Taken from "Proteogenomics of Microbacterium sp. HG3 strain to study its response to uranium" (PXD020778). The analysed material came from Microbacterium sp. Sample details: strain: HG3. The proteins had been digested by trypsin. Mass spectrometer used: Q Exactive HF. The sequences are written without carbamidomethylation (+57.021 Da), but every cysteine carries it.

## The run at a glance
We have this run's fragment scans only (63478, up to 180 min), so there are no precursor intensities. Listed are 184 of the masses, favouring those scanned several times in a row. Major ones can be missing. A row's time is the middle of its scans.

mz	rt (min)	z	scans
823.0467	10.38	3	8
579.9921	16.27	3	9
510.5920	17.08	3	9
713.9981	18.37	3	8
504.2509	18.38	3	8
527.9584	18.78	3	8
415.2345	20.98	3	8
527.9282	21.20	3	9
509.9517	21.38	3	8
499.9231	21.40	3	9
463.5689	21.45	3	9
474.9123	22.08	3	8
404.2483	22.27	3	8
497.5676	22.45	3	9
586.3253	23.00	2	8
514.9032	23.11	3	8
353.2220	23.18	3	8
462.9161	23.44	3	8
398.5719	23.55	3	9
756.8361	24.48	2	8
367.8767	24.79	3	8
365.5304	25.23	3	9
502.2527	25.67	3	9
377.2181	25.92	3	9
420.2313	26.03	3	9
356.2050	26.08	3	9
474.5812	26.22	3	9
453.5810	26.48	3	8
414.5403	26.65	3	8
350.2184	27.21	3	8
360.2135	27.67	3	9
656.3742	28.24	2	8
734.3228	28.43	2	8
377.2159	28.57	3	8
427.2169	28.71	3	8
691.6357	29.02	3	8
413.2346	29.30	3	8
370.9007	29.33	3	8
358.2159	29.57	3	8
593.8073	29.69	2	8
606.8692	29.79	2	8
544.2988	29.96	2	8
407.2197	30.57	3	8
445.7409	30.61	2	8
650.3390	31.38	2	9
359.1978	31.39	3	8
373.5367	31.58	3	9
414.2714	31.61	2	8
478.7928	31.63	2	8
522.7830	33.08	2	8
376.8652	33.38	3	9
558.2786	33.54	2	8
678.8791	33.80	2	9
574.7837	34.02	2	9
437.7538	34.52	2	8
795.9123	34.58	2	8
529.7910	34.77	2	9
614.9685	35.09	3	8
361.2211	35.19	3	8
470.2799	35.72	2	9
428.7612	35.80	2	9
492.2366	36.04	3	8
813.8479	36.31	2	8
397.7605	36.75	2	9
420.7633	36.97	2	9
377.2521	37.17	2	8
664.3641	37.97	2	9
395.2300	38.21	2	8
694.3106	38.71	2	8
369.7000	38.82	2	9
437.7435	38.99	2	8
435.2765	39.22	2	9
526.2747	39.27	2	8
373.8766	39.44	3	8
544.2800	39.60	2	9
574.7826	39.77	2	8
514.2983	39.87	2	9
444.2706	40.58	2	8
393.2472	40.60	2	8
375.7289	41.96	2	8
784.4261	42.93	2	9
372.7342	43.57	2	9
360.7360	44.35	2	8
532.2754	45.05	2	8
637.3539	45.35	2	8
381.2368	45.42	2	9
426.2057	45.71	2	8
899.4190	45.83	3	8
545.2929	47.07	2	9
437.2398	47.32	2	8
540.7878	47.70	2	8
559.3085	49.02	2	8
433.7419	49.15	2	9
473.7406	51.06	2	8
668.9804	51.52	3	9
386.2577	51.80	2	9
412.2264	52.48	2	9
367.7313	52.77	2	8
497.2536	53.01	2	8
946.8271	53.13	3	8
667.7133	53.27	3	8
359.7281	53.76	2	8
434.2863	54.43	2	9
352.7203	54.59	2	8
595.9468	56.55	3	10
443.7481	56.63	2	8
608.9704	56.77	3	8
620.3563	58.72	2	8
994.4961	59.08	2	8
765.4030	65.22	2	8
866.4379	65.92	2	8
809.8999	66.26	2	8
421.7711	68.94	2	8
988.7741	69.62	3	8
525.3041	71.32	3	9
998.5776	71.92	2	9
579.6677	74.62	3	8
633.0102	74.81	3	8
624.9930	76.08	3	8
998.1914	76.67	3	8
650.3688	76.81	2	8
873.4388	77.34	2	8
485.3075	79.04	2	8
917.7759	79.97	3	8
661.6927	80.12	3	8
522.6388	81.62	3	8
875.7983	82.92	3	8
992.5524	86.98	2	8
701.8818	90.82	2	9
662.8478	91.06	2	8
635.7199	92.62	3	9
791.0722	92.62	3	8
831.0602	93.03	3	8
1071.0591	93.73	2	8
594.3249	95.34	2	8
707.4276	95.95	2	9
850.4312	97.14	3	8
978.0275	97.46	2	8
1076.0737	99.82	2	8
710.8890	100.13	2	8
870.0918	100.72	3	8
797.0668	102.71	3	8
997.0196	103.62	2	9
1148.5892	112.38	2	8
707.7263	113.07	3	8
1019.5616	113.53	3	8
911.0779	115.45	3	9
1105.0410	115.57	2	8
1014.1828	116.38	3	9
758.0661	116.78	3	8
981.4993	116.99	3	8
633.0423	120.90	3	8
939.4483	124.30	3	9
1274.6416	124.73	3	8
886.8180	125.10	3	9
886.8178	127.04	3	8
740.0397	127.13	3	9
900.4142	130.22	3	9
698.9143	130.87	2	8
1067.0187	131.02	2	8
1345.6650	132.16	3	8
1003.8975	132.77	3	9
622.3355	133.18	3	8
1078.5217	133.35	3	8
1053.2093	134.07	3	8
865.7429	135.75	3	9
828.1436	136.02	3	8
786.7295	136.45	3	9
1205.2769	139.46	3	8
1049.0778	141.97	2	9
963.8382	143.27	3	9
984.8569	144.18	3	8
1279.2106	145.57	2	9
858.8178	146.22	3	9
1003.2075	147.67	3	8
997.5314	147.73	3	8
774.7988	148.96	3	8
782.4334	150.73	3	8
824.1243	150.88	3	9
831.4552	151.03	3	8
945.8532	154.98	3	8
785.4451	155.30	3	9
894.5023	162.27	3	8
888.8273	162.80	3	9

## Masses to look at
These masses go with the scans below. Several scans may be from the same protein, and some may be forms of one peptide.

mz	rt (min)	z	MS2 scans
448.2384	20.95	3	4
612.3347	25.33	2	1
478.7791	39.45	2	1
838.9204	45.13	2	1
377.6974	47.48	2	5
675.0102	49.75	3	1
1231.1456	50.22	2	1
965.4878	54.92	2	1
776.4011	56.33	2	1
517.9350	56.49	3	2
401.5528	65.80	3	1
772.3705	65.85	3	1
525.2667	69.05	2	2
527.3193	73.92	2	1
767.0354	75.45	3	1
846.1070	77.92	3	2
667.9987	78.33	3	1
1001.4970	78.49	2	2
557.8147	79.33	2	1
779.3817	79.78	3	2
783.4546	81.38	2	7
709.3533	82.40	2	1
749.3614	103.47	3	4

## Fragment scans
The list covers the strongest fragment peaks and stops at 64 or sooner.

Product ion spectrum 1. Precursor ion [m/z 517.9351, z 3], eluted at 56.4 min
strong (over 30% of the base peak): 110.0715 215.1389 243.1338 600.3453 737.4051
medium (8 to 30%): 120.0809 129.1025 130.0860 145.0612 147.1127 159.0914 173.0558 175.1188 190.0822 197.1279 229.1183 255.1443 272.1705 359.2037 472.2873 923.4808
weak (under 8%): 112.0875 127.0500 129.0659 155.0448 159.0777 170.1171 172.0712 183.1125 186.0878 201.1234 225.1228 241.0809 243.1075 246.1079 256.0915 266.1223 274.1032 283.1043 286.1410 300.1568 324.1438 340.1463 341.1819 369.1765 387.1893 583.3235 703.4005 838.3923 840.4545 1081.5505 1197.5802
Matched peaks: y1 (175.1188), y2 (272.1705), y3 (359.2037), y4 (472.2873), y5 (600.3453), y6 (737.4051), y7 (923.4808), y9 (1081.5505), b2 (243.1338), y2-NH3 (255.1443), y5-NH3 (583.3235), b2-H2O (225.1228), a2 (215.1389), internal DG-CO (145.0612), internal GT (159.0777), internal DG (173.0558), internal IS-H2O (183.1125), internal IS (201.1234), internal LD (229.1183), internal DGT-H2O (256.0915), internal HQ (266.1223), internal DGT (274.1032), internal LDG (286.1410), internal WH (324.1438), internal LDGT (387.1893), Imm-H (110.0715), Imm-R-NH3 (112.0875), Imm-W (159.0914)
Peptide candidates:
1. LELDGTWHQISPR, 99%
From: PH domain-containing protein (PWF71_03185, A0AAJ5VCF8, Microbacterium maritypicum)

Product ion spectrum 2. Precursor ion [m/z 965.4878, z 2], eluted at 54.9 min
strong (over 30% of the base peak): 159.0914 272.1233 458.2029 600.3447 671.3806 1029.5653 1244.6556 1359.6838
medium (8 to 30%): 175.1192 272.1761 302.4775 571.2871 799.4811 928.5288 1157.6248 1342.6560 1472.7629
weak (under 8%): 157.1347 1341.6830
Matched peaks: y1 (175.1192), y5 (600.3447), y6 (671.3806), y7 (799.4811), y9 (1029.5653), y10 (1157.6248), y11 (1244.6556), y12 (1359.6838), y13 (1472.7629), b3 (272.1233), b4 (458.2029), b5 (571.2871), y12-H2O (1341.6830), y12-NH3 (1342.6560), Imm-W (159.0914)
Peptide candidates:
1. DGVWIDSQTEKAPNLTR, 99%
From: Uncharacterized protein (F6W70_09220, A0A4Y4B7N7, Microbacterium maritypicum)

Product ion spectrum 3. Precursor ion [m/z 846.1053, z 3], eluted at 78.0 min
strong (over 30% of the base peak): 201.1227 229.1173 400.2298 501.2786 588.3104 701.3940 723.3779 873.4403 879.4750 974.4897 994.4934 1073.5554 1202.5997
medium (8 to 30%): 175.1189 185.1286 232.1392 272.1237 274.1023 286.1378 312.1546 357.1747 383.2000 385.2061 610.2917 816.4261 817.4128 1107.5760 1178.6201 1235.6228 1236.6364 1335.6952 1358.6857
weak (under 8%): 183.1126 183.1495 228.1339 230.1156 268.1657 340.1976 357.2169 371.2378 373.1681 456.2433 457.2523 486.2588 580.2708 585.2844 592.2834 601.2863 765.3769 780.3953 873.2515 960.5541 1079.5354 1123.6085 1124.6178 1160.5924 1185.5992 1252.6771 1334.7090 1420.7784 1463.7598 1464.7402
Matched peaks: y1 (175.1189), y2 (232.1392), y4 (400.2298), y5 (501.2786), y6 (588.3104), y7 (701.3940), y8 (816.4261), y9 (873.4403), y10 (974.4897), y11 (1073.5554), y12 (1202.5997), y14 (1358.6857), b2 (230.1156), b6 (610.2917), b7 (723.3779), b8 (780.3953), b9 (879.4750), b10 (994.4934), b11 (1107.5760), b12 (1178.6201), b13 (1235.6228), b14 (1334.7090), b15 (1463.7598), y4-NH3 (383.2000), b6-H2O (592.2834), b12-H2O (1160.5924), internal VT-H2O (183.1126), internal LA (185.1286), internal VT (201.1227), internal AGV (228.1339), internal DL (229.1173), internal GVD (272.1237), internal TGD (274.1023), internal GVE (286.1378), internal DLAG (357.1747), internal IGVD (385.2061), b13 iso1 (1236.6364)
Peptide candidates:
1. TQGHSVIGVDLAGVEVTGDLSTPAGR, 99%

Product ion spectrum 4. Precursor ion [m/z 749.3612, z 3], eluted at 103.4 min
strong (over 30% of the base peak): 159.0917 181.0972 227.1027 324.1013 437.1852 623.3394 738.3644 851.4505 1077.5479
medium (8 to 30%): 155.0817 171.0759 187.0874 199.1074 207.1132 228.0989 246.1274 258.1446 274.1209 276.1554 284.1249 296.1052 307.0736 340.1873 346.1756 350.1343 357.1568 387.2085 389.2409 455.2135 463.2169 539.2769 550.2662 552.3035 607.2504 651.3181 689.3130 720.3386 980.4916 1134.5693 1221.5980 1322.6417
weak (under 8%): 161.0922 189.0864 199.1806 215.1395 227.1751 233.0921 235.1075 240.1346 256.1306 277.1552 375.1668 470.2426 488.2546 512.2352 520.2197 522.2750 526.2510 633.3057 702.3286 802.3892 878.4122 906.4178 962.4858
Matched peaks: y2 (276.1554), y3 (389.2409), y4 (552.3035), y5 (623.3394), y6 (738.3644), y7 (851.4505), y8 (980.4916), y9 (1077.5479), y9++ (539.2769), y10 (1134.5693), y11 (1221.5980), y12 (1322.6417), b2 (324.1013), b3 (437.1852), b4 (550.2662), b5 (651.3181), y2-H2O (258.1446), y8-H2O (962.4858), b5-H2O (633.3057), b6-H2O (720.3386), b7-H2O (906.4178), a2 (296.1052), a4 (522.2750), internal GP (155.0817), internal TS-CO (161.0922), internal TS-H2O (171.0759), internal TS (189.0864), internal PE-CO (199.1074), internal LI-CO (199.1806), internal AY-CO (207.1132), internal IT (215.1395), internal PE (227.1027), internal LI (227.1751), internal AY (235.1075), internal CL-CO (246.1274), internal CL (274.1209), internal YI (277.1552), internal GPE (284.1249), internal PEL (340.1873), internal DAY (350.1343), internal TSW-H2O (357.1568), internal TSW (375.1668), internal CLI (387.2085), internal PELD (455.2135), internal LDAY (463.2169), internal CLIT (488.2546), internal PELDA (526.2510), internal PELDAY (689.3130), Imm-W (159.0917)
Peptide candidates:
1. YCLITSWTSGPELDAYIEK, 99%
From: Uncharacterized protein (F6W70_09220, A0A4Y4B7N7, Microbacterium maritypicum)

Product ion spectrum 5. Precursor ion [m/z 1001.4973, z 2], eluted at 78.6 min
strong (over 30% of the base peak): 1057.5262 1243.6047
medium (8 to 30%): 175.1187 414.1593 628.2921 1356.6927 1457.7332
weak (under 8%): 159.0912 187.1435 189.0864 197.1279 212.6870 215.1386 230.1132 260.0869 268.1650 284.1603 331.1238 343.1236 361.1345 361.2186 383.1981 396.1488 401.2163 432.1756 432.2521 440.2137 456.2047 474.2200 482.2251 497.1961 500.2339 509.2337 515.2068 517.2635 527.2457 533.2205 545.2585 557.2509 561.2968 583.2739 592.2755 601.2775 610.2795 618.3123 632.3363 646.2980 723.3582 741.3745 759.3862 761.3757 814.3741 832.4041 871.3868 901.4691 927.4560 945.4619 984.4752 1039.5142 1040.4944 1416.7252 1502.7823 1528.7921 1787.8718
Matched peaks: y1 (175.1187), y3 (361.2186), y4 (432.2521), y5 (561.2968), y6 (632.3363), y7 (761.3757), y8 (832.4041), y11 (1057.5262), y12 (1243.6047), y13 (1356.6927), y14 (1457.7332), y15 (1528.7921), y18 (1787.8718), b2 (215.1386), b5 (474.2200), b6 (545.2585), b7 (646.2980), b8 (759.3862), b9 (945.4619), y11-H2O (1039.5142), y11-NH3 (1040.4944), b2-H2O (197.1279), b3-H2O (284.1603), b5-H2O (456.2047), b6-H2O (527.2457), b7-H2O (628.2921), b8-H2O (741.3745), b9-H2O (927.4560), b10-H2O (984.4752), a2 (187.1435), a6 (517.2635), a7 (618.3123), internal TS (189.0864), internal SGD (260.0869), internal SGDA (331.1238), internal TSGD (361.1345), internal TLW (401.2163), internal PAAEA (440.2137), Imm-W (159.0912)
Peptide candidates:
1. ITSGDATLWGPAAEAEASVR, 99%

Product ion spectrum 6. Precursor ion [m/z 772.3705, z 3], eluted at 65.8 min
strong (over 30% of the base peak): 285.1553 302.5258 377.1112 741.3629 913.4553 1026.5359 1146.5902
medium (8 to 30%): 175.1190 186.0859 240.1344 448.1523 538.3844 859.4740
Matched peaks: y1 (175.1190), y7 (741.3629), y9 (913.4553), y10 (1026.5359), b3 (377.1112), b4 (448.1523)
Peptide candidates:
1. NDM[+15.9949]ALLEDEELITAPHTSSGR, 90%
From: Heat-inducible transcription repressor HrcA (hrcA, A0AAJ5VDX5, Microbacterium maritypicum)

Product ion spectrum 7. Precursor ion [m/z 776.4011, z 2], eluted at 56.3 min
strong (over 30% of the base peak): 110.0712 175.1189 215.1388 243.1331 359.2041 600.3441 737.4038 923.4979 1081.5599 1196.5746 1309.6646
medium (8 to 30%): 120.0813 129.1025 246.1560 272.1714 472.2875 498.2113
Same neutral mass as scan 1, in a different charge state and at about the same time. Shared peaks include that scan's b2, y1, y2, y3, y4, y5, y6 and y9.
Matched peaks: y1 (175.1189), y2 (272.1714), y3 (359.2041), y4 (472.2875), y5 (600.3441), y6 (737.4038), y9 (1081.5599), y10 (1196.5746), y11 (1309.6646), b2 (243.1331), a2 (215.1388), Imm-H (110.0712)
Peptide candidates:
1. LELDGTWHQISPR, 99%
From: PH domain-containing protein (PWF71_03185, A0AAJ5VCF8, Microbacterium maritypicum)

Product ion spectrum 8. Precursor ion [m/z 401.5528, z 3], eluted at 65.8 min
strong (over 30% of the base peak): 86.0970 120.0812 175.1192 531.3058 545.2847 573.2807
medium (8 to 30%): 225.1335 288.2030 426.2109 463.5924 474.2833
Matched peaks: y1 (175.1192), y2 (288.2030), y3 (474.2833), y4 (531.3058), b4 (426.2109), b5 (573.2807), a5 (545.2847), Imm-L/I (86.0970), Imm-F (120.0812)
Peptide candidates:
1. DRPGFVGWLR, 99%
From: Histidine kinase (NMQ05_00045, A0ACD4B612, Microbacterium maritypicum)

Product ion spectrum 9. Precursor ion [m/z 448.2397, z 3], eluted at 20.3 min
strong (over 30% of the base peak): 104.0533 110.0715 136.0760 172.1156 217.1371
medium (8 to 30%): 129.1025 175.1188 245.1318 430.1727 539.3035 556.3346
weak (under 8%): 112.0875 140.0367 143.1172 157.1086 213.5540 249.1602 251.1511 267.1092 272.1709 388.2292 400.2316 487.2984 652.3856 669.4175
Matched peaks: y1 (175.1188), y2 (272.1709), y5 (556.3346), y6 (669.4175), b2 (245.1318), y1-H2O (157.1086), y5-NH3 (539.3035), y6-NH3 (652.3856), a2 (217.1371), internal HL (251.1511), internal EH (267.1092), internal YEH (430.1727), Imm-M (104.0533), Imm-H (110.0715), Imm-R-NH3 (112.0875), Imm-Y (136.0760)
Peptide candidates:
1. MLYEHLGARPR, 99%
From: Gamma carbonic anhydrase family protein (NMQ05_12325, A0ACD4B2T0, Microbacterium maritypicum)

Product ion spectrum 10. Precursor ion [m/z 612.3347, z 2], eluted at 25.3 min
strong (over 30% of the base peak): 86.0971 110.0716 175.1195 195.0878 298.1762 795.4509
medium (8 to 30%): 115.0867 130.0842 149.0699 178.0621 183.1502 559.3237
Matched peaks: y1 (175.1195), y5 (559.3237), y7 (795.4509), b3 (298.1762), Imm-H (110.0716)
Peptide candidates:
1. TPVMHVSVTPR, 90%

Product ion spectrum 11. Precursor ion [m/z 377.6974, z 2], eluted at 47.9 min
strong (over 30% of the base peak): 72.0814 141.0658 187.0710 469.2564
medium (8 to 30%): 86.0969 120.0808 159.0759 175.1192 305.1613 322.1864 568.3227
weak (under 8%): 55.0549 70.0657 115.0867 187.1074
Matched peaks: y1 (175.1192), y6 (568.3227), b2 (187.0710), a2 (159.0759), Imm-P (70.0657)
Peptide candidates:
1. ADGAPAPR, 40%
2. other, 60%
From: DNA polymerase III subunit epsilon (NS220_18715, A0A147EM40, Microbacterium testaceum), if the peptide is right

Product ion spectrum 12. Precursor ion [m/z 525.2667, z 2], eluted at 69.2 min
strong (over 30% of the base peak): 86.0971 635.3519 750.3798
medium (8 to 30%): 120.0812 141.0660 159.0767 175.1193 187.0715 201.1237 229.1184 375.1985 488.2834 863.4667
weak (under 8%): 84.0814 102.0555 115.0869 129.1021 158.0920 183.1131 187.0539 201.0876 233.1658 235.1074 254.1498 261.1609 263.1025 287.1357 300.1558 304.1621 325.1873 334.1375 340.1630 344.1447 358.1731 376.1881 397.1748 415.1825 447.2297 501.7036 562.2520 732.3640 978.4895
Matched peaks: y1 (175.1193), y2 (304.1621), y3 (375.1985), y4 (488.2834), y5 (635.3519), y6 (750.3798), y7 (863.4667), y8 (978.4895), b2 (187.0715), b3 (300.1558), b4 (415.1825), b5 (562.2520), y1-NH3 (158.0920), y2-NH3 (287.1357), y3-NH3 (358.1731), y6-H2O (732.3640), b4-H2O (397.1748), a2 (159.0767), internal AE (201.0876), internal DL-CO (201.1237), internal DL (229.1184), internal FL-CO (233.1658), internal DF-CO (235.1074), internal FL (261.1609), internal DF (263.1025), internal DLD (344.1447), internal LDF (376.1881), Imm-L/I (86.0971), Imm-E (102.0555), Imm-F (120.0812)
Peptide candidates:
1. ADLDFLAER, 99%

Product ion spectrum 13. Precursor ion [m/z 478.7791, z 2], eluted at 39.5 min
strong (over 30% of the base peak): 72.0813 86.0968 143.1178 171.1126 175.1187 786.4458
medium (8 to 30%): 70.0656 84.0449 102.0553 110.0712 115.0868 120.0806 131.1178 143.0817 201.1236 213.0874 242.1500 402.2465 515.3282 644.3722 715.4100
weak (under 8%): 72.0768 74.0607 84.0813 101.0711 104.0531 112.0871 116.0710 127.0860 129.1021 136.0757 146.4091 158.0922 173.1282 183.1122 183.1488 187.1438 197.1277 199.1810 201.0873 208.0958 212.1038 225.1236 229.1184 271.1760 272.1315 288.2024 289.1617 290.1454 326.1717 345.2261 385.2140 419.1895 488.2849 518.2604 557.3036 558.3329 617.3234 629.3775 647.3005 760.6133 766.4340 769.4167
Matched peaks: y1 (175.1187), y2 (289.1617), y3 (402.2465), y4 (515.3282), y5 (644.3722), y6 (715.4100), y7 (786.4458), b2 (171.1126), b3 (242.1500), y1-NH3 (158.0922), y2-NH3 (272.1315), y7-NH3 (769.4167), a2 (143.1178), internal AA-CO (115.0868), internal AA (143.0817), internal AE (201.0873), Imm-V (72.0813), Imm-E-H2O (84.0449), Imm-L/I (86.0968), Imm-E (102.0553), Imm-R-NH3 (112.0871)
Peptide candidates:
1. AVAAELLNR, 99%

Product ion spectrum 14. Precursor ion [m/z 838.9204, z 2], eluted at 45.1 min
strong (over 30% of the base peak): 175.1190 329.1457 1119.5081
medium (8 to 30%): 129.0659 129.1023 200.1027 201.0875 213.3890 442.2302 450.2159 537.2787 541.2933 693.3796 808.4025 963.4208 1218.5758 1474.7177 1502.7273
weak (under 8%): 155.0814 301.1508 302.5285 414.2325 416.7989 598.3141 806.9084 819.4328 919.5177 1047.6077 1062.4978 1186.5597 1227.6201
Matched peaks: y1 (175.1190), y5 (537.2787), y6 (693.3796), y7 (808.4025), b2 (129.0659), b3 (200.1027), b4 (329.1457), b5 (442.2302), b6 (541.2933), b7 (598.3141), b16 (1502.7273), y9-NH3 (963.4208), y10-NH3 (1062.4978), y11-NH3 (1119.5081), y12-NH3 (1218.5758), a4 (301.1508), a5 (414.2325), internal AE (201.0875)
Peptide candidates:
1. GAAELVGVGDDRGSAFR, 99%

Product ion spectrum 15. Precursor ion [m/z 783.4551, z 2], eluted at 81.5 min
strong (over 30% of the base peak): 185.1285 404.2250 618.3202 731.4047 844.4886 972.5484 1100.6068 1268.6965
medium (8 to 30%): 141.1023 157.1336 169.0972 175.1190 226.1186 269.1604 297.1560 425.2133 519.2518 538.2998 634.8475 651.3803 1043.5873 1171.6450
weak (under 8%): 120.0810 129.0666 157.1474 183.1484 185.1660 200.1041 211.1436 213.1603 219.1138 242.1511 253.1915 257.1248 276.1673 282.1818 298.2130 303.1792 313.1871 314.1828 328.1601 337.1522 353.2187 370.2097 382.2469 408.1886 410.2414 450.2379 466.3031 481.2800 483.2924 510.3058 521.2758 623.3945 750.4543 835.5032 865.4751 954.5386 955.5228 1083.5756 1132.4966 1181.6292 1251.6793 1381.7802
Matched peaks: y1 (175.1190), y2 (303.1792), y3 (404.2250), y4 (519.2518), y5 (618.3202), y6 (731.4047), y7 (844.4886), y8 (972.5484), y9 (1043.5873), y10 (1100.6068), y11 (1171.6450), y12 (1268.6965), y12++ (634.8475), y13 (1381.7802), b2 (185.1285), b3 (298.2130), b5 (466.3031), b9 (835.5032), y8-H2O (954.5386), y8-NH3 (955.5228), y10-NH3 (1083.5756), y12-NH3 (1251.6793), a2 (157.1336), internal AG (129.0666), internal PA-CO (141.1023), internal PA (169.0972), internal LP-CO (183.1484), internal IV-CO (185.1660), internal AQ (200.1041), internal LP (211.1436), internal IV (213.1603), internal PAG (226.1186), internal QL (242.1511), internal GAQ (257.1248), internal ALP (282.1818), internal PAGA (297.1560), internal AQL (313.1871), internal AGAQ (328.1601), internal ALPA (353.2187), internal GAQL (370.2097), internal PAGAQ (425.2133), internal PAGAQL (538.2998)
Peptide candidates:
1. IALPAGAQLIVDTQR, 75%
2. LALPAGAQLIVDTQR, 25%
I/L variants: identical fragment masses.
From: Uncharacterized protein (F6W70_09220, A0A4Y4B7N7, Microbacterium maritypicum)

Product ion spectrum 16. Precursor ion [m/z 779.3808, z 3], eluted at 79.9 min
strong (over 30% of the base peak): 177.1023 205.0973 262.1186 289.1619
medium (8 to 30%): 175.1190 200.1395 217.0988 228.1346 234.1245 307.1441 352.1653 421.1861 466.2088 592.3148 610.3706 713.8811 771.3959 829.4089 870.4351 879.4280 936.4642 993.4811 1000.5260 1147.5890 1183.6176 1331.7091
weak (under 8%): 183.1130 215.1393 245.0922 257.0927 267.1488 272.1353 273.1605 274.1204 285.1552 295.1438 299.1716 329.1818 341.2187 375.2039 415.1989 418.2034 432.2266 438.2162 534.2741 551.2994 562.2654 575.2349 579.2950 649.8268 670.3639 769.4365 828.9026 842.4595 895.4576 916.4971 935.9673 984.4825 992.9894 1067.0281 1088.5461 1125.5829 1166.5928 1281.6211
Matched peaks: y1 (175.1190), y2 (289.1619), y3 (418.2034), y9 (1183.6176), y9++ (592.3148), y10++ (649.8268), y11++ (713.8811), y12++ (771.3959), y13++ (828.9026), y14++ (879.4280), y15++ (935.9673), y16++ (992.9894), b2 (205.0973), b3 (352.1653), b4 (466.2088), b5 (579.2950), y2-NH3 (272.1353), y5-NH3 (670.3639), y6-NH3 (769.4365), y7-NH3 (916.4971), y9-NH3 (1166.5928), y10-NH3 (1281.6211), y16-NH3++ (984.4825), b5-NH3 (562.2654), a2 (177.1023), a4 (438.2162), a5 (551.2994), internal NL-CO (200.1395), internal LT (215.1393), internal NL (228.1346), internal FN-CO (234.1245), internal FN (262.1186), internal FF-CO (267.1488), internal FF (295.1438), internal NLT (329.1818), internal FNL (375.2039), y13++ iso1 (829.4089), y15++ iso1 (936.4642)
Peptide candidates:
1. GFFNLTDDKDSYFVLRENR, 99%
From: Uncharacterized protein (F6W70_09220, A0A4Y4B7N7, Microbacterium maritypicum)

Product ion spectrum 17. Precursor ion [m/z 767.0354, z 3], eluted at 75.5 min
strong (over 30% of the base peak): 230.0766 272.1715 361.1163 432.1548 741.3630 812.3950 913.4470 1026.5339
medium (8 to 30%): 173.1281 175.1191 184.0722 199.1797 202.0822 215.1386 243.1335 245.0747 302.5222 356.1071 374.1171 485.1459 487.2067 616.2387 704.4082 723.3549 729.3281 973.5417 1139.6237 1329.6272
Relative to scan 6, this peptide measures about 16.01 Da lighter. The peaks in common include that scan's y1, y7, y9 and y10. Moved by the same mass: that scan's b4 to 432.1548.
Matched peaks: y1 (175.1191), y7 (741.3630), y8 (812.3950), y9 (913.4470), y10 (1026.5339), y11 (1139.6237), b2 (230.0766), b3 (361.1163), b4 (432.1548), y7-H2O (723.3549), a2 (202.0822), internal IT (215.1386), internal LE (243.1335), internal ED (245.0747), internal EDE-H2O (356.1071), internal EDE (374.1171), internal LEDE (487.2067)
Peptide candidates:
1. NDMALLEDEELITAPHTSSGR, 90%
From: Heat-inducible transcription repressor HrcA (hrcA, A0AAJ5VDX5, Microbacterium maritypicum)

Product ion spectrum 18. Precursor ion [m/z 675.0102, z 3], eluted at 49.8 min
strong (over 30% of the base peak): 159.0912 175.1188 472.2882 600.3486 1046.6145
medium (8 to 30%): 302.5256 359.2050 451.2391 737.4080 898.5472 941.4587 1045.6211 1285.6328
Matched peaks: y1 (175.1188), y3 (359.2050), y4 (472.2882), y5 (600.3486), y6 (737.4080), b8 (941.4587), b11 (1285.6328), Imm-W (159.0912)
Peptide candidates:
1. NEARLELDGTWHQISPR selected as M+1, 90%
From: PH domain-containing protein (PWF71_03185, A0AAJ5VCF8, Microbacterium maritypicum)

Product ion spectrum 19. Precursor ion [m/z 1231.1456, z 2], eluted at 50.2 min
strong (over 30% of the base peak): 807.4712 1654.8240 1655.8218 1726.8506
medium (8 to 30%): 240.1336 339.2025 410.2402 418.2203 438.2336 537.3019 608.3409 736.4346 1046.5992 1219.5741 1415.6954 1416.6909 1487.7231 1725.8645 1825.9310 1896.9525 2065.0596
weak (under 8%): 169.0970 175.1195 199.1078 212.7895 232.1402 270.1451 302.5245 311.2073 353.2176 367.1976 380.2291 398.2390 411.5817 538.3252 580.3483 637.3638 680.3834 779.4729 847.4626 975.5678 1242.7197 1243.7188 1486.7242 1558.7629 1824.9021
Matched peaks: y1 (175.1195), y2 (232.1402), y3 (418.2203), y12 (1219.5741), y14 (1415.6954), y15 (1486.7242), y17 (1654.8240), y18 (1725.8645), y19 (1824.9021), b4 (398.2390), b7 (637.3638), b8 (736.4346), b9 (807.4712), b11 (975.5678), b12 (1046.5992), b14 (1242.7197), b4-H2O (380.2291), a9 (779.4729), internal PAA (240.1336), internal APT (270.1451), internal PAAV (339.2025), internal APTP (367.1976), internal PAAVA (410.2402), internal PTPAA (438.2336), internal PTPAAV (537.3019), b14 iso1 (1243.7188), y14 iso1 (1416.6909)
Peptide candidates:
1. KAPTPAAVAPAAPVPAASSTSAEWGR, 90%

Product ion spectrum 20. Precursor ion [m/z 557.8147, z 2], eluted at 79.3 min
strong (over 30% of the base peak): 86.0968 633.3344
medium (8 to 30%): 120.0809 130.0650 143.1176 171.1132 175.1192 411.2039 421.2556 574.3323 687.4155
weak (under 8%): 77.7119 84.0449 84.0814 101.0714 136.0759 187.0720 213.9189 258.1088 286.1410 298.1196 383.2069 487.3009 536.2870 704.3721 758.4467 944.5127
Matched peaks: y1 (175.1192), y5 (487.3009), y6 (574.3323), y7 (687.4155), y8 (758.4467), y10 (944.5127), b2 (171.1132), b3 (286.1410), a2 (143.1176), internal DA (187.0720), internal DAA (258.1088), Imm-L/I (86.0968)
Peptide candidates:
1. GLDAALSALAGR, 99%
From: Histidine kinase (NMQ05_00045, A0ACD4B612, Microbacterium maritypicum)

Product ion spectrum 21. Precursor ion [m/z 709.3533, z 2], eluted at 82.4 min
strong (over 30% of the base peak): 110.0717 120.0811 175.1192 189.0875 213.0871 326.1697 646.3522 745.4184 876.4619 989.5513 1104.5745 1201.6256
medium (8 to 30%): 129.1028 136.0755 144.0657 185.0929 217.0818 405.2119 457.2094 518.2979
Matched peaks: y1 (175.1192), y3 (405.2119), y4 (518.2979), y5 (646.3522), y6 (745.4184), y7 (876.4619), y8 (989.5513), y9 (1104.5745), y10 (1201.6256), b2 (217.0818), a2 (189.0875), internal PD-CO (185.0929), internal PD (213.0871), internal PDL (326.1697), internal PDLM (457.2094)
Peptide candidates:
1. DTPDLMVQLTER, 99%
From: Gamma carbonic anhydrase family protein (NMQ05_12325, A0ACD4B2T0, Microbacterium maritypicum)

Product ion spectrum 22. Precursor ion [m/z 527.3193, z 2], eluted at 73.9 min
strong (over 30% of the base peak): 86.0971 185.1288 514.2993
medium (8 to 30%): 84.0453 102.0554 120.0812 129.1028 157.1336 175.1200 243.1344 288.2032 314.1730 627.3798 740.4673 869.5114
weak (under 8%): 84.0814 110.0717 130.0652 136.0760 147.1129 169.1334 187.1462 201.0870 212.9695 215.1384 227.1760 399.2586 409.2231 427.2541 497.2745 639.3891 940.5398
Matched peaks: y1 (175.1200), y2 (288.2032), y4 (514.2993), y5 (627.3798), y6 (740.4673), y7 (869.5114), y8 (940.5398), b2 (185.1288), b3 (314.1730), b4 (427.2541), y4-NH3 (497.2745), a2 (157.1336), a4 (399.2586), internal AE (201.0870), internal EL-CO (215.1384), internal LI (227.1760), internal EL (243.1344), Imm-E-H2O (84.0453), Imm-L/I (86.0971), Imm-E (102.0554)
Peptide candidates:
1. LAELIPELR, 99%

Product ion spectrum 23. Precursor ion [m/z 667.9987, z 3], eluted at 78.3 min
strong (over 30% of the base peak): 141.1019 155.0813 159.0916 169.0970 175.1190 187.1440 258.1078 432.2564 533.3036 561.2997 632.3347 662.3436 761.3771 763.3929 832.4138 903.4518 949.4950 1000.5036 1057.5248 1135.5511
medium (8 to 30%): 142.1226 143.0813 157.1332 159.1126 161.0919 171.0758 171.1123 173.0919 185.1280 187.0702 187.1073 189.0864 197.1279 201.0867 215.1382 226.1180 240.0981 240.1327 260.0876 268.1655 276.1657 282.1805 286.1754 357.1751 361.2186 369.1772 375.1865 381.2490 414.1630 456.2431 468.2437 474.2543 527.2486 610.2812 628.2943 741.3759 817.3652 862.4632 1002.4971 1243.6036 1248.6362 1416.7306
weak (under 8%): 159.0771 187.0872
Same neutral mass as scan 5, at another charge and at about the same time. Recurring here: scan 5's y3, y4, y5, y6, y7, y8, y11 and y12.
Matched peaks: y1 (175.1190), y3 (361.2186), y4 (432.2564), y5 (561.2997), y6 (632.3347), y7 (761.3771), y8 (832.4138), y9 (903.4518), y10 (1000.5036), y11 (1057.5248), y12 (1243.6036), b2 (215.1382), b2-H2O (197.1279), b6-H2O (527.2486), b7-H2O (628.2943), b8-H2O (741.3759), a2 (187.1440), internal PA-CO (141.1019), internal AA (143.0813), internal GP (155.0813), internal AS (159.0771), internal SV-CO (159.1126), internal PA (169.0970), internal AT (173.0919), internal DA (187.0702), internal SV (187.1073), internal AE (201.0867), internal GPA (226.1180), internal PAA (240.1327), internal SGD (260.0876), internal ATL-H2O (268.1655), internal ATL (286.1754), internal PAAE (369.1772), Imm-W (159.0916)
Peptide candidates:
1. ITSGDATLWGPAAEAEASVR, 99%
Probably co-isolated: STSVVLPALGESVTEGTVTR, charge 3, m/z 668.36; its peaks: b2 (189.0864), y2 (276.1657), b4 (375.1865), b5 (474.2543), y5 (533.3036), y6 (662.3436), y7 (763.3929), y8 (862.4632), y9 (949.4950), y11 (1135.5511), y12 (1248.6362), y14 (1416.7306)

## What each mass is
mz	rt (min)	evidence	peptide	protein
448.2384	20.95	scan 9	MLYEHLGARPR	Gamma carbonic anhydrase family protein (A0ACD4B2T0)
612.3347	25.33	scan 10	TPVMHVSVTPR	-
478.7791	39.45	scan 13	AVAAELLNR	-
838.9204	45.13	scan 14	GAAELVGVGDDRGSAFR	-
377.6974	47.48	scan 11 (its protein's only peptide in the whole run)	ADGAPAPR (only a guess)	DNA polymerase III subunit epsilon (A0A147EM40), if the peptide is right (rests on one peptide)
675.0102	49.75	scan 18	NEARLELDGTWHQISPR selected as M+1	PH domain-containing protein (A0AAJ5VCF8)
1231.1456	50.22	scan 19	KAPTPAAVAPAAPVPAASSTSAEWGR	-
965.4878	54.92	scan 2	DGVWIDSQTEKAPNLTR	Uncharacterized protein (A0A4Y4B7N7)
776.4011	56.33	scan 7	LELDGTWHQISPR	PH domain-containing protein (A0AAJ5VCF8)
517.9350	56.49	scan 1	LELDGTWHQISPR	PH domain-containing protein (A0AAJ5VCF8)
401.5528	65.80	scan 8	DRPGFVGWLR	Histidine kinase (A0ACD4B612)
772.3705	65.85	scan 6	NDM[+15.9949]ALLEDEELITAPHTSSGR	hrcA
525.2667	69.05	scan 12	ADLDFLAER	-
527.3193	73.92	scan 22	LAELIPELR	-
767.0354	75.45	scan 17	NDMALLEDEELITAPHTSSGR	hrcA
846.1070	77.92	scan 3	TQGHSVIGVDLAGVEVTGDLSTPAGR	-
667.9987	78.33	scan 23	ITSGDATLWGPAAEAEASVR	-
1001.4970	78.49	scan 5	ITSGDATLWGPAAEAEASVR	-
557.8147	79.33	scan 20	GLDAALSALAGR	Histidine kinase (A0ACD4B612)
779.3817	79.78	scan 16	GFFNLTDDKDSYFVLRENR	Uncharacterized protein (A0A4Y4B7N7)
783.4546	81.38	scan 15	IALPAGAQLIVDTQR (I or L uncertain)	Uncharacterized protein (A0A4Y4B7N7)
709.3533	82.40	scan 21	DTPDLMVQLTER	Gamma carbonic anhydrase family protein (A0ACD4B2T0)
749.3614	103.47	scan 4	YCLITSWTSGPELDAYIEK	Uncharacterized protein (A0A4Y4B7N7)

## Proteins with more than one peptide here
- Scans 1, 7 and 18: 2 peptides of PH domain-containing protein (PWF71_03185, A0AAJ5VCF8, Microbacterium maritypicum). These scans cover residues 34-50 of its 193 residues.
- Scans 2, 4, 15 and 16: 4 peptides of Uncharacterized protein (F6W70_09220, A0A4Y4B7N7, Microbacterium maritypicum). These scans cover residues 71-87, 135-153, 162-176 and 190-208 of its 257 residues.
- Scans 8 and 20: 2 peptides of Histidine kinase (NMQ05_00045, A0ACD4B612, Microbacterium maritypicum). These scans cover residues 97-106 and 302-313 of its 422 residues.
- Scans 9 and 21: 2 peptides of Gamma carbonic anhydrase family protein (NMQ05_12325, A0ACD4B2T0, Microbacterium maritypicum). These scans cover residues 1-11 and 173-184 of its 208 residues.